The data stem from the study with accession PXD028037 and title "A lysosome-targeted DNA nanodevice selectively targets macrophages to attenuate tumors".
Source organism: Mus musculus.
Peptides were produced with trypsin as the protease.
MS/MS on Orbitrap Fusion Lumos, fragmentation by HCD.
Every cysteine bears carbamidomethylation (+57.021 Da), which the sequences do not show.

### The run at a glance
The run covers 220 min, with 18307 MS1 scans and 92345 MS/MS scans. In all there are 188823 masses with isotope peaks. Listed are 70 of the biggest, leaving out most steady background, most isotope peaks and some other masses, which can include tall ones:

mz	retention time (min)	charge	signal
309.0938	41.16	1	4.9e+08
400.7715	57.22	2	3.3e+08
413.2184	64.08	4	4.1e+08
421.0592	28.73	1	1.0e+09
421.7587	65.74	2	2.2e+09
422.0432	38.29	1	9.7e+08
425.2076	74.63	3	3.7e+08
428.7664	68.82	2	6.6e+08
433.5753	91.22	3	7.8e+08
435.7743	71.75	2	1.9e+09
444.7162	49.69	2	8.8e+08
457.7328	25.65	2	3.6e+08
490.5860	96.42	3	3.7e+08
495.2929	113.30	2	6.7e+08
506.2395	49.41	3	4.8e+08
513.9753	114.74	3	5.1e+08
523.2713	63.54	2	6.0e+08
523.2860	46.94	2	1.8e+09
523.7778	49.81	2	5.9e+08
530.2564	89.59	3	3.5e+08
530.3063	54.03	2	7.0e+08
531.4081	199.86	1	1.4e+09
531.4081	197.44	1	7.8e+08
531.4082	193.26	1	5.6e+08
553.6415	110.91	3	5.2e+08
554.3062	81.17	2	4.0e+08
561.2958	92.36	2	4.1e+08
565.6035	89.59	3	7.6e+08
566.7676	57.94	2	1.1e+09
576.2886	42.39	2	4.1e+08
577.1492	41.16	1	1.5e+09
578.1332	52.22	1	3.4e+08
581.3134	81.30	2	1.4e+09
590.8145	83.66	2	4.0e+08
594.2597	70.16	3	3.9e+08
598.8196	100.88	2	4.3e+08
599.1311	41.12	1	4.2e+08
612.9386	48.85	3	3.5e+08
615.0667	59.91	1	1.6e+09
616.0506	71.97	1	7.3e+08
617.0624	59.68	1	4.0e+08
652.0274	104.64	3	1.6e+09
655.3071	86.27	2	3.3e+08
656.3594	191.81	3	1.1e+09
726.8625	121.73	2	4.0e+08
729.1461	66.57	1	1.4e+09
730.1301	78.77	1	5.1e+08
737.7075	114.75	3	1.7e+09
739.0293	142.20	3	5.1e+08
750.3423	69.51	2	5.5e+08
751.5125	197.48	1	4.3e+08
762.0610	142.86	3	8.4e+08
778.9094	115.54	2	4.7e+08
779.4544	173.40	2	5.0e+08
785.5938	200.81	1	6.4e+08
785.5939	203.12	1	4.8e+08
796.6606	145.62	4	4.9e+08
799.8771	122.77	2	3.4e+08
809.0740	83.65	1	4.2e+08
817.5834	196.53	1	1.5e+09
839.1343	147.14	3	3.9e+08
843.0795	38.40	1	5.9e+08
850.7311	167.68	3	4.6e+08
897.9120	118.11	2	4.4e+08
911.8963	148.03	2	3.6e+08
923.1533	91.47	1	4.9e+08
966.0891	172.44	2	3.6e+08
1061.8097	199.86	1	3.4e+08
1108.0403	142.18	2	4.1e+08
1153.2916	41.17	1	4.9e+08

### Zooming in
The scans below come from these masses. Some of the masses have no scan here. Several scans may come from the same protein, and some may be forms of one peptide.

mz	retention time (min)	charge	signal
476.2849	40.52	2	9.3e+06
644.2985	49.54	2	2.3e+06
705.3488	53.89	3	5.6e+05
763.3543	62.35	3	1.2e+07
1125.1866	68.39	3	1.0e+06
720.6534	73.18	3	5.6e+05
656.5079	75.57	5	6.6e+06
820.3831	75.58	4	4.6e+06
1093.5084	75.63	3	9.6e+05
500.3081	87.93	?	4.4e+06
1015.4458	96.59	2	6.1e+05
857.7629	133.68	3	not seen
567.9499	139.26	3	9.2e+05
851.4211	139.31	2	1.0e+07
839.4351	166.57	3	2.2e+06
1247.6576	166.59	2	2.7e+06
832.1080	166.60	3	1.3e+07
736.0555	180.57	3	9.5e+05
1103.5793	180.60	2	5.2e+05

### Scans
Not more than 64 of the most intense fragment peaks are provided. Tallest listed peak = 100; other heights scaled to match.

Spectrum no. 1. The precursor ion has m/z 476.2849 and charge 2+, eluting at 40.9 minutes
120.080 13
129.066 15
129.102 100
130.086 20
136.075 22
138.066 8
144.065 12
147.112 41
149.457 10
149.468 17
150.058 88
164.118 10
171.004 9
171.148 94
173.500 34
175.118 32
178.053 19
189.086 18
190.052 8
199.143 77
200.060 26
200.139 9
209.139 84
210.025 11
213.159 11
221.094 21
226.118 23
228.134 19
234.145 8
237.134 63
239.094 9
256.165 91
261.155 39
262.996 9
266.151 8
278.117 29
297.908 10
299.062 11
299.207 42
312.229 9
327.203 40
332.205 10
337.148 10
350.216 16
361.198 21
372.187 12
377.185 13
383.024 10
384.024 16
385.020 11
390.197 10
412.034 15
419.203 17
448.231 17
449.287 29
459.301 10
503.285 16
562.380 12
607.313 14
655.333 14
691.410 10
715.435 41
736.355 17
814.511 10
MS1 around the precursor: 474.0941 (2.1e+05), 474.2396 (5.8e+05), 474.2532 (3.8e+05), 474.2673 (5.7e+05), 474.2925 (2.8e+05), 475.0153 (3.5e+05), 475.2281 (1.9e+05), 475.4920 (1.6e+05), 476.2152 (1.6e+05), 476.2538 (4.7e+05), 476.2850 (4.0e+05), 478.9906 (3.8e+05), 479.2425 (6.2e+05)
Peak annotations: no ion series assigned
Best match: none found

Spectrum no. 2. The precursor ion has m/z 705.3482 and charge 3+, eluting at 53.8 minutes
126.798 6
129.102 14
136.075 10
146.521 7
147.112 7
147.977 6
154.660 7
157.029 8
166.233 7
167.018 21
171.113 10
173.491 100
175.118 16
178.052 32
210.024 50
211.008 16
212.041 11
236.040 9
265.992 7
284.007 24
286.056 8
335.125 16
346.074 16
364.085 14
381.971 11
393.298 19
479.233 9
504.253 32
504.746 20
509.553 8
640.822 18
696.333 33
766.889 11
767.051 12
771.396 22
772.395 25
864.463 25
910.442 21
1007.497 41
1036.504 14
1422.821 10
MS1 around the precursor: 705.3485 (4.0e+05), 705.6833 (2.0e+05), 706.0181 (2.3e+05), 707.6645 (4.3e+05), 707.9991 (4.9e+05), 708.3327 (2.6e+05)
Peak annotations: {"147.112": "y1", "910.442": "y8", "1007.497": "y9", "504.253": "y9^2", "696.333": "y13^2", "171.113": "b2", "1036.504": "b11", "129.102": "y1-H2O"}
Best match: VASVAHSAPSEAPSCSPFGKK
Certainty: probable, 90%
Next best: none found

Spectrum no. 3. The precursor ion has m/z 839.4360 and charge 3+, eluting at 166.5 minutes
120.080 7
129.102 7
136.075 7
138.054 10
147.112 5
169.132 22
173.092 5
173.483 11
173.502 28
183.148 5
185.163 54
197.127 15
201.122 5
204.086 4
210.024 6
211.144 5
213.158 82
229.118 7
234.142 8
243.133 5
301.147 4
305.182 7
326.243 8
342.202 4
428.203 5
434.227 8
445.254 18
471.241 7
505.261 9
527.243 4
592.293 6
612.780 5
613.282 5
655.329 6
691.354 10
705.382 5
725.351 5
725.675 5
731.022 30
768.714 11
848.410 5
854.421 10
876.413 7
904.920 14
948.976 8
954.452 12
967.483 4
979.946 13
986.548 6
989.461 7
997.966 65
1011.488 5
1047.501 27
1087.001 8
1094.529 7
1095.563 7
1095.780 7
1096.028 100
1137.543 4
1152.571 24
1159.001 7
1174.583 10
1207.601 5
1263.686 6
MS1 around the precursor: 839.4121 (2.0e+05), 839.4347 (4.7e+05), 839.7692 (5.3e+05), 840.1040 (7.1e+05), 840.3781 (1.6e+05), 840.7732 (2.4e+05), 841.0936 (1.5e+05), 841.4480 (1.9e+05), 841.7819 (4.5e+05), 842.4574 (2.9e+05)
Peak annotations: {"147.112": "y1", "234.142": "y2", "305.182": "y3", "434.227": "y4", "505.261": "y5", "691.354": "y7", "854.421": "y8", "1095.563": "y10", "1152.571": "y11", "904.920": "y16^2", "954.452": "y17^2", "997.966": "y18^2", "1047.501": "y19^2", "1096.028": "y20^2", "731.022": "y20^3", "768.714": "y21^3", "213.158": "b2", "326.243": "b3", "129.102": "y1-H2O", "989.461": "y18-NH3^2", "185.163": "a2", "169.132": "PV-CO internal", "183.148": "LP-CO internal", "197.127": "PV internal", "211.144": "LP internal", "136.075": "Imm-Y"}
Best match: VILPVSVDEYQVGQLYSVAEASK plus a sodium ion in place of a proton (+21.982 Da), site not determined
Certainty: probable, 90%
Next best: none found

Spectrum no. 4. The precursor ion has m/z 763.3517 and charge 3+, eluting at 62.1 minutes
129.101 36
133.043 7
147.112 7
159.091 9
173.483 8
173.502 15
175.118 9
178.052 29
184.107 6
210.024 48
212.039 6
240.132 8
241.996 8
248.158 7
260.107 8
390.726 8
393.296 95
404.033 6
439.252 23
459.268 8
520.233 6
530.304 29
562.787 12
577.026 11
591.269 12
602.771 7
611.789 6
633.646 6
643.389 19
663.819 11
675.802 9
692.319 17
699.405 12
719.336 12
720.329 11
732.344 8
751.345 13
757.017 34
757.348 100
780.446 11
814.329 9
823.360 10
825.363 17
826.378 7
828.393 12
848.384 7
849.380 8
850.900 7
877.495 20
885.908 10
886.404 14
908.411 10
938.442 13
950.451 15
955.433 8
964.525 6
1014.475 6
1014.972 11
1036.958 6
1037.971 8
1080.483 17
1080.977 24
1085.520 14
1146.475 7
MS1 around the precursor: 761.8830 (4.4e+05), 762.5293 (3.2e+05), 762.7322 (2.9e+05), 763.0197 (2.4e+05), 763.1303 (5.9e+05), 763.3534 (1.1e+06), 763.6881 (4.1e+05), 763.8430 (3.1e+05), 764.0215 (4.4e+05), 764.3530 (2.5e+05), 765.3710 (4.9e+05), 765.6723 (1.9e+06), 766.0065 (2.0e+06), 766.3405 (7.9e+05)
Peak annotations: {"147.112": "y1", "248.158": "y2", "825.363": "y7", "938.442": "y8", "1085.520": "y9", "611.789": "y10^2", "1036.958": "y17^2", "1080.483": "y18^2", "675.802": "b11^2", "732.344": "b12^2", "826.378": "b14^2", "955.433": "b16^2", "129.101": "y1-H2O", "720.329": "y6-H2O", "757.348": "precursor-H2O^3", "1080.977": "y18^2 iso1"}
Best match: KSEEDGKEYHFISTEEMTK
Certainty: confident, 99%
Next best: none found
Likely interfering peptide: QMEKDETVSDCSPHIANIGR [z=3] - y1 175.118, b2 260.107, y4 459.268, y5 530.304, y6 643.389, y7 780.446, y8 877.495, y9 964.525

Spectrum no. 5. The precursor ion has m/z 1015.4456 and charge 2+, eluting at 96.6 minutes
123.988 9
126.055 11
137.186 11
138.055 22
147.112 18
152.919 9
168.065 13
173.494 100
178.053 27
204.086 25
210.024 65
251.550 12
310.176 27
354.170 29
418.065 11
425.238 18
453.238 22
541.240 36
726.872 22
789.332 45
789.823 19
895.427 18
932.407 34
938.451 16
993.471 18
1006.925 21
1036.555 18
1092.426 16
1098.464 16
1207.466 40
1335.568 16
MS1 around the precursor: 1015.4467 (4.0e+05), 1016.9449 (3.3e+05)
Peak annotations: {"147.112": "y1", "310.176": "y2", "541.240": "y4", "932.407": "y7", "1092.426": "y8", "1207.466": "y9", "1335.568": "y10", "789.332": "y12^2", "354.170": "b3", "453.238": "b4", "938.451": "b8", "425.238": "a4", "1006.925": "precursor-NH3^2"}
Best match: [Gln->pyro-Glu]-QELVNQKDCPYMCAYK
Certainty: confident, 99%
Next best: none found

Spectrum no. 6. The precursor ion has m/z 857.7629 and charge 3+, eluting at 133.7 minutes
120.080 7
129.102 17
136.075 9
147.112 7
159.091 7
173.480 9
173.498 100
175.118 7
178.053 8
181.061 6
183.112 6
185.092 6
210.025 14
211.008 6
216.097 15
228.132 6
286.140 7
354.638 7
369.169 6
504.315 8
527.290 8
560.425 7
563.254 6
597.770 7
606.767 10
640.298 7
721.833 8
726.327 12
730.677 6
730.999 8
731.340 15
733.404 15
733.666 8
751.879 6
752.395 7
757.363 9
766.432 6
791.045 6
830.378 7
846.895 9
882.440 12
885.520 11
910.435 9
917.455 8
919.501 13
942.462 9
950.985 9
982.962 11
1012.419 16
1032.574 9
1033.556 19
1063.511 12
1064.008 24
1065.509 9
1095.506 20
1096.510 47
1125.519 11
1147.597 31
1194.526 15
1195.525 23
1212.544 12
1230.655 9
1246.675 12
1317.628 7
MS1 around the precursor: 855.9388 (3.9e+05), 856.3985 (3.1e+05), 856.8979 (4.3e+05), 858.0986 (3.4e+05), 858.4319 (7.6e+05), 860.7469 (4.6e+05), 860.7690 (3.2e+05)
Peak annotations: {"147.112": "y1", "733.404": "y6", "919.501": "y8", "1033.556": "y9", "1147.597": "y10", "1246.675": "y11", "216.097": "b2", "1012.419": "b8", "1125.519": "b9", "563.254": "b9^2", "1212.544": "b10", "606.767": "b10^2", "129.102": "y1-H2O", "1194.526": "b10-H2O", "1195.525": "b10-NH3", "597.770": "b10-H2O^2", "120.080": "Imm-F", "136.075": "Imm-Y"}
Best match: SQYAHYFDLSLVNNSVDETLKK
Certainty: probable, 90%
Next best: none found

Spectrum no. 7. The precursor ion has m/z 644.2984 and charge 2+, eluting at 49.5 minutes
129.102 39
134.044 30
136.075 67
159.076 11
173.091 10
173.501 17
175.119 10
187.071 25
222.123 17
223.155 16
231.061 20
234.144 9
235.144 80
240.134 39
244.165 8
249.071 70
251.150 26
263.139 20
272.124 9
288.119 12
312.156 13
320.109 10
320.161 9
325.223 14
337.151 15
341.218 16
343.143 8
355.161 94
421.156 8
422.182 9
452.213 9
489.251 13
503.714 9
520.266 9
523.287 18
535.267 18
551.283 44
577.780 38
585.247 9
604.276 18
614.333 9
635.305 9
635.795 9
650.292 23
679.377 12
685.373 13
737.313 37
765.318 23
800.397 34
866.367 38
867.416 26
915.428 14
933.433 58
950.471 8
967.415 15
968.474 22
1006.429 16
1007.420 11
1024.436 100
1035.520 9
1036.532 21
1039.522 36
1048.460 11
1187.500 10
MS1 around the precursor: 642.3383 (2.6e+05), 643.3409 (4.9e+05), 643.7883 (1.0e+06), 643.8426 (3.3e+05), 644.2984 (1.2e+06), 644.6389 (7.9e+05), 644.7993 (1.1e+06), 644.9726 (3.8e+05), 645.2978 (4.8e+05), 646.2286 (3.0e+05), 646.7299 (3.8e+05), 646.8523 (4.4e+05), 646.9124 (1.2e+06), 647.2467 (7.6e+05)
Peak annotations: {"134.044": "y1", "249.071": "y2", "320.109": "y3", "421.156": "y4", "737.313": "y7", "933.433": "y9", "1048.460": "y10", "240.134": "b2", "355.161": "b3", "452.213": "b4", "551.283": "b5", "679.377": "b6", "1039.522": "b10", "520.266": "b10^2", "577.780": "b11^2", "231.061": "y2-H2O", "915.428": "y9-H2O", "222.123": "b2-H2O", "337.151": "b3-H2O", "950.471": "b9-H2O", "523.287": "a5", "159.076": "AD-CO internal", "173.091": "TA internal", "187.071": "AD internal", "288.119": "TAD internal", "312.156": "DPV internal", "325.223": "PVK internal", "614.333": "PVKGMT internal"}
Best match: [Gln->pyro-Glu]-QKDPVKGMTADD
Certainty: confident, 99%
Next best: none found
Likely interfering peptide: VYGTTDDLCSR [z=2] - y1 175.119, b2 263.139, b3 320.161, y3 422.182, y4 535.267, y5 650.292, y6 765.318, y7 866.367, y8 967.415, y9 1024.436, y10 1187.500

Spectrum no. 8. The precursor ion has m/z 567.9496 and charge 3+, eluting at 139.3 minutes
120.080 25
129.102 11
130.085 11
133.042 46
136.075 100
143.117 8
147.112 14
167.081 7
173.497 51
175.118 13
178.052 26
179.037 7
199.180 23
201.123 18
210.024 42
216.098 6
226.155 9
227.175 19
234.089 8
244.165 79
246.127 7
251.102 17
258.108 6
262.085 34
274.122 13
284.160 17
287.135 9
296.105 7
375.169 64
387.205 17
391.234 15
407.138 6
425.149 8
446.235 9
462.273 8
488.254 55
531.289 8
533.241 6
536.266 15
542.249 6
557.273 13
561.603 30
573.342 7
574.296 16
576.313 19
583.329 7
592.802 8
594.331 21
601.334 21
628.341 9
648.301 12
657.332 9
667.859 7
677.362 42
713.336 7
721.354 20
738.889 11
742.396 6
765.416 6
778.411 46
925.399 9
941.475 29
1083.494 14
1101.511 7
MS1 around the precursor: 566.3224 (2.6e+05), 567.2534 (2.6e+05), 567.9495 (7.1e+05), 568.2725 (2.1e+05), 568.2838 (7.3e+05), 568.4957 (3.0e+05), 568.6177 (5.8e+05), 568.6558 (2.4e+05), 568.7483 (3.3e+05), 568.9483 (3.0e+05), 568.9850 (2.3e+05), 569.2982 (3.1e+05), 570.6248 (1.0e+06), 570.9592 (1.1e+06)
Peak annotations: {"147.112": "y1", "244.165": "y2", "391.234": "y3", "462.273": "y4", "576.313": "y5", "677.362": "y6", "778.411": "y7", "941.475": "y8", "1101.511": "y9", "262.085": "b2", "375.169": "b3", "488.254": "b4", "601.334": "b5", "129.102": "y1-H2O", "130.085": "y1-NH3", "226.155": "y2-H2O", "1083.494": "y9-H2O", "542.249": "y9-H2O^2", "583.329": "b5-H2O", "234.089": "a2", "573.342": "a5", "199.180": "LL-CO internal", "216.098": "TN internal", "227.175": "LL internal", "246.127": "CL-CO internal", "274.122": "CL internal", "287.135": "TNA internal", "387.205": "CLL internal", "407.138": "CYT-H2O internal", "425.149": "CYT internal", "120.080": "Imm-F", "133.042": "Imm-C(cam)", "136.075": "Imm-Y"}
Best match: TCLLICYTTNAFPK
Certainty: confident, 99%
Next best: none found

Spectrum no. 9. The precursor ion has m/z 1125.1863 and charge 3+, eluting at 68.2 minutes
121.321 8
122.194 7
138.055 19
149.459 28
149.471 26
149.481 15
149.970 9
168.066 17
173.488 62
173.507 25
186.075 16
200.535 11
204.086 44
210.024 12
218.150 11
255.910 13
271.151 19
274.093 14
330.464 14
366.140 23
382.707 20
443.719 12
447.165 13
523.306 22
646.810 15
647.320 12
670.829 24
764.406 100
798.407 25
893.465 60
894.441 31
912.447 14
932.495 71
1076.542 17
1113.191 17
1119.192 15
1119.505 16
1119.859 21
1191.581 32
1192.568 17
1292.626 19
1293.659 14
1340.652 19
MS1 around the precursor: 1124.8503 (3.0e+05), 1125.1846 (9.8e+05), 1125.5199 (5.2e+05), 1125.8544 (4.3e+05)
Peak annotations: {"218.150": "y2", "523.306": "y5", "764.406": "y8", "382.707": "y8^2", "932.495": "y10", "1076.542": "y12", "1191.581": "y13", "1292.626": "y14", "646.810": "y14^2", "271.151": "b2", "798.407": "b7", "912.447": "b8", "1340.652": "b12", "670.829": "b12^2", "894.441": "b8-H2O", "1119.192": "precursor-NH3^3"}
Best match: NRPETSLNQSNVTTEDMYTN[Deamidated]GSPAPGSPAHAK with an M+1 precursor
Certainty: probable, 90%
Next best: none found

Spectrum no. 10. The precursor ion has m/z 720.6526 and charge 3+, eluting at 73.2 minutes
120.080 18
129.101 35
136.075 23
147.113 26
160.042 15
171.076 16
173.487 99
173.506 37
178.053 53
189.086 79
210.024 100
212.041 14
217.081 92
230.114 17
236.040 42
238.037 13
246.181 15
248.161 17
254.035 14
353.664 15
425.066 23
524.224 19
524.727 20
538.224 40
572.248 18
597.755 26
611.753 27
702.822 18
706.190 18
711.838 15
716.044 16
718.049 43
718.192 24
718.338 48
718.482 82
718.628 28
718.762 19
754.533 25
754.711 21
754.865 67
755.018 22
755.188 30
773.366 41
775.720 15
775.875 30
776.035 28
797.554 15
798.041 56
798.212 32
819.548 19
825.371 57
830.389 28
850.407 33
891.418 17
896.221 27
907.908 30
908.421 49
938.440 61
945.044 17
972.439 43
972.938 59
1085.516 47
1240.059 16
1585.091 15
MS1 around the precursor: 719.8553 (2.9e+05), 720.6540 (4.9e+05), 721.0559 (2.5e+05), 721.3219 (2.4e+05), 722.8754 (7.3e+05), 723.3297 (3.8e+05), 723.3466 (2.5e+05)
Compared with scan 4, this peptide measures about 128.10 Da lighter. Recurring here: scan 4's y1, y2, y7, y8 and y9. Shifted by that mass, divided by the ion's charge: that scan's b11^2 to 611.753 (b10^2 here).
Peak annotations: {"147.113": "y1", "248.161": "y2", "825.371": "y7", "938.440": "y8", "1085.516": "y9", "850.407": "y14^2", "907.908": "y15^2", "972.439": "y16^2", "217.081": "b2", "538.224": "b9^2", "611.753": "b10^2", "129.101": "y1-H2O", "189.086": "a2", "120.080": "Imm-F", "136.075": "Imm-Y", "972.938": "y16^2 iso1"}
Best match: SEEDGKEYHFISTEEMTK
Certainty: probable, 90%
Next best: none found

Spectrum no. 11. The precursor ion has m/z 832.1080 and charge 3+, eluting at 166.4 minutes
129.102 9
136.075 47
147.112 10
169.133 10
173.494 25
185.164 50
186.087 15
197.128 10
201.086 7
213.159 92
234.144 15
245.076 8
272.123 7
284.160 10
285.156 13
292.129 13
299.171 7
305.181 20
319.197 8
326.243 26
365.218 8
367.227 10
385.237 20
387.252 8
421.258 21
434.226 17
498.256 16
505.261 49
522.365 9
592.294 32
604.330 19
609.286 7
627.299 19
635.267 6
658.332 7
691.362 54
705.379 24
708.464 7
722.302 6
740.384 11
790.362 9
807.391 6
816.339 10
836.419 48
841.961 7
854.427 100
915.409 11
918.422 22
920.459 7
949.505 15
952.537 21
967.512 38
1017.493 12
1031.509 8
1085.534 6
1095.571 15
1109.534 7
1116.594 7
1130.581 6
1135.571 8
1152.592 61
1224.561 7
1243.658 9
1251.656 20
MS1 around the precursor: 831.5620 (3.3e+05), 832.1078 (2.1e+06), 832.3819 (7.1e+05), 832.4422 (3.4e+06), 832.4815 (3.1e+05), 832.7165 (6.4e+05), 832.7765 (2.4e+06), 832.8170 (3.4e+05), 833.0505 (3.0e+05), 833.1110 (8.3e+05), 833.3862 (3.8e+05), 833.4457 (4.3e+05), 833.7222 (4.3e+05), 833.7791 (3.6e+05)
Against scan 3, the neutral mass is about 21.98 Da lighter. Recurring here: scan 3's y2, y3, y4, y5, y7, y8, y10 and y11.
Peak annotations: {"147.112": "y1", "234.144": "y2", "305.181": "y3", "434.226": "y4", "505.261": "y5", "604.330": "y6", "691.362": "y7", "854.427": "y8", "967.512": "y9", "1095.571": "y10", "1152.592": "y11", "1251.656": "y12", "836.419": "y15^2", "213.159": "b2", "326.243": "b3", "522.365": "b5", "708.464": "b7", "952.537": "b9", "1243.658": "b11", "129.102": "y1-H2O", "949.505": "y9-H2O", "1135.571": "y11-NH3", "185.164": "a2", "169.133": "PV-CO internal", "186.087": "GQ internal", "197.128": "PV internal", "201.086": "AE internal", "245.076": "DE internal", "272.123": "AEA internal", "284.160": "PVS internal", "285.156": "QVG internal", "292.129": "YQ internal", "299.171": "GQL internal", "498.256": "PVSVD internal", "627.299": "PVSVDE internal", "136.075": "Imm-Y"}
Best match: VILPVSVDEYQVGQLYSVAEASK
Certainty: confident, 99%
Next best: none found

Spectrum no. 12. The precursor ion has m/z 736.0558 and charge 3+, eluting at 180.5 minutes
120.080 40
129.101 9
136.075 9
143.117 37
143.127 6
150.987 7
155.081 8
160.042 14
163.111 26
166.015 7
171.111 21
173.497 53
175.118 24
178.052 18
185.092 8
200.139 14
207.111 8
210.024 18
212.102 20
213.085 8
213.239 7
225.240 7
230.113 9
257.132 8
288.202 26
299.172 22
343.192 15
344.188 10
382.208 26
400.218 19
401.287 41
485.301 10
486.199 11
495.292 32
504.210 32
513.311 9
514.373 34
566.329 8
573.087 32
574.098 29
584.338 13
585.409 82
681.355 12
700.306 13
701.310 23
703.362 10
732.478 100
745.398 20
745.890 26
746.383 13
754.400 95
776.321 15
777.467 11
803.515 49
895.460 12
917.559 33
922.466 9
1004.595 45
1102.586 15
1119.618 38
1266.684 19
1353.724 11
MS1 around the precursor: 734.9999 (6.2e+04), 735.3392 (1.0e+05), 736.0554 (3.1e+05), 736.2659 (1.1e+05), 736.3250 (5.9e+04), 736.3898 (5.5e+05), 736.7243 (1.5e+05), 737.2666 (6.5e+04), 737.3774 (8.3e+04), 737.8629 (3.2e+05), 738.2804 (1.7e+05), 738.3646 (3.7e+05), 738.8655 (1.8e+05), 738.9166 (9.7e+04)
Peak annotations: {"175.118": "y1", "288.202": "y2", "401.287": "y3", "514.373": "y4", "585.409": "y5", "732.478": "y6", "803.515": "y7", "917.559": "y8", "1004.595": "y9", "1119.618": "y10", "1266.684": "y11", "1353.724": "y12", "754.400": "y14^2", "171.111": "b2", "299.172": "b3", "400.218": "b4", "513.311": "b5", "584.338": "b6", "1102.586": "y10-NH3", "745.398": "y14-H2O^2", "745.890": "y14-NH3^2", "895.460": "y17-NH3^2", "382.208": "b4-H2O", "495.292": "b5-H2O", "566.329": "b6-H2O", "681.355": "b7-H2O", "922.466": "b10-H2O", "143.117": "a2", "155.081": "PG internal", "185.092": "DP-CO internal", "212.102": "QT-H2O internal", "213.085": "DP internal", "230.113": "QT internal", "504.210": "PGSFD internal", "120.080": "Imm-F"}
Best match: GIQTLADPGSFDSNAFALLLR
Certainty: confident, 99%
Next best: none found

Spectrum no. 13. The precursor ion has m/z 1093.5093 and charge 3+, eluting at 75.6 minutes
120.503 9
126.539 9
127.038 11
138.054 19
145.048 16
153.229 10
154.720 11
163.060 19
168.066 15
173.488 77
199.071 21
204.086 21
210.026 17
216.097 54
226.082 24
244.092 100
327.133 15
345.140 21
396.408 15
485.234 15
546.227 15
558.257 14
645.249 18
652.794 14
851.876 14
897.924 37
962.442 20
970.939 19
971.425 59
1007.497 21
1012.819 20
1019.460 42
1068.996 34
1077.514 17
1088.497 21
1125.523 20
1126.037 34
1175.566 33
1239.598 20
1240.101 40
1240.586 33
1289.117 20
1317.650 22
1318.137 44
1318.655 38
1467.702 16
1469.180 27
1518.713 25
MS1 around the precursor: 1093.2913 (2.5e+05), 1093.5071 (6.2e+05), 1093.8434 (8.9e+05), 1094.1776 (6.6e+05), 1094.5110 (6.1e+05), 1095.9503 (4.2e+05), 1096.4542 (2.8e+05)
Peak annotations: {"897.924": "y15^2", "962.442": "y16^2", "1019.460": "y17^2", "1068.996": "y18^2", "1125.523": "y19^2", "1239.598": "y21^2", "1289.117": "y22^2", "1317.650": "y23^2", "1467.702": "y27^2", "244.092": "b2", "345.140": "b3", "645.249": "b7", "226.082": "b2-H2O", "327.133": "b3-H2O", "216.097": "a2", "1240.101": "y21^2 iso1"}
Best match: NETGGGEGVEVLVNEPYEKDDGEKGQYTHK
Certainty: probable, 90%
Next best: none found

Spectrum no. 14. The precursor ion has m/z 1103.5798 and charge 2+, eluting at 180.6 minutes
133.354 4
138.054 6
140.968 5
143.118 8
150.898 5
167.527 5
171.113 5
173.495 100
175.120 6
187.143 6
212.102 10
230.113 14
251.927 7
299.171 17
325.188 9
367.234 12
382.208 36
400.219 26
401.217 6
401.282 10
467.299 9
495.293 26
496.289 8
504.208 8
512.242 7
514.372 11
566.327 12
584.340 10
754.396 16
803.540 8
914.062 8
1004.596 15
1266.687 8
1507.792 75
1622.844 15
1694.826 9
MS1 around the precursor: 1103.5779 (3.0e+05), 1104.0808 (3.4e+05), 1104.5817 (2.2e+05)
The same neutral mass as scan 12, at another charge and at about the same time. The peaks in common include that scan's b4, b6, y1, y3, y4, y9, y11 and y14^2.
Peak annotations: {"175.120": "y1", "401.282": "y3", "514.372": "y4", "1004.596": "y9", "1266.687": "y11", "1507.792": "y14", "754.396": "y14^2", "171.113": "b2", "299.171": "b3", "400.219": "b4", "584.340": "b6", "382.208": "b4-H2O", "495.293": "b5-H2O", "566.327": "b6-H2O", "143.118": "a2", "212.102": "QT-H2O internal", "230.113": "QT internal", "504.208": "PGSFD internal"}
Best match: GIQTLADPGSFDSNAFALLLR
Certainty: confident, 99%
Next best: none found

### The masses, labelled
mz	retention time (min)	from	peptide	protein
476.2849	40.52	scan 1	unknown	-
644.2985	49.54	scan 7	[Gln->pyro-Glu]-QKDPVKGMTADD	Pitpna
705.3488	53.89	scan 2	VASVAHSAPSEAPSCSPFGKK	Mpp1
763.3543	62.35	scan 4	KSEEDGKEYHFISTEEMTK	Mpp1
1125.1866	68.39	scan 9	NRPETSLNQSNVTTEDMYTN[Deamidated]GSPAPGSPAHAK with an M+1 precursor	Mpp1
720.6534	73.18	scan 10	SEEDGKEYHFISTEEMTK	Mpp1
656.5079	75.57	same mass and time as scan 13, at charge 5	NETGGGEGVEVLVNEPYEKDDGEKGQYTHK	Pitpna
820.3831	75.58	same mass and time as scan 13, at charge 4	NETGGGEGVEVLVNEPYEKDDGEKGQYTHK	Pitpna
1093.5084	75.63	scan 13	NETGGGEGVEVLVNEPYEKDDGEKGQYTHK	Pitpna
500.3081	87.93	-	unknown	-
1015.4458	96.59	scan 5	[Gln->pyro-Glu]-QELVNQKDCPYMCAYK	Pitpna
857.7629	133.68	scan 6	SQYAHYFDLSLVNNSVDETLKK	Mpp1
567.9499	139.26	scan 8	TCLLICYTTNAFPK	Rhog
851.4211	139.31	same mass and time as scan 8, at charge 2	TCLLICYTTNAFPK	Rhog
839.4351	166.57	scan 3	VILPVSVDEYQVGQLYSVAEASK and a sodium ion in place of a proton (+21.982 Da), position not fixed by the fragments	Pitpna
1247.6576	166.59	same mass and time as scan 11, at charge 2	VILPVSVDEYQVGQLYSVAEASK	Pitpna
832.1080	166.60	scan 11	VILPVSVDEYQVGQLYSVAEASK	Pitpna
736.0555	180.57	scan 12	GIQTLADPGSFDSNAFALLLR	Commd3
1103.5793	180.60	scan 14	GIQTLADPGSFDSNAFALLLR	Commd3

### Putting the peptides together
- Scans 2, 4, 6, 9 and 10: 5 peptides of 55 kDa erythrocyte membrane protein (Mpp1, P70290). These scans cover residues 31-62, 228-248, 323-341 and 424-445 of its 466 residues.
- Scans 3, 5, 7, 11 and 13: 4 peptides of Phosphatidylinositol transfer protein alpha isoform (Pitpna, P53810). These scans cover residues 9-61, 180-195 and 260-271 of its 271 residues.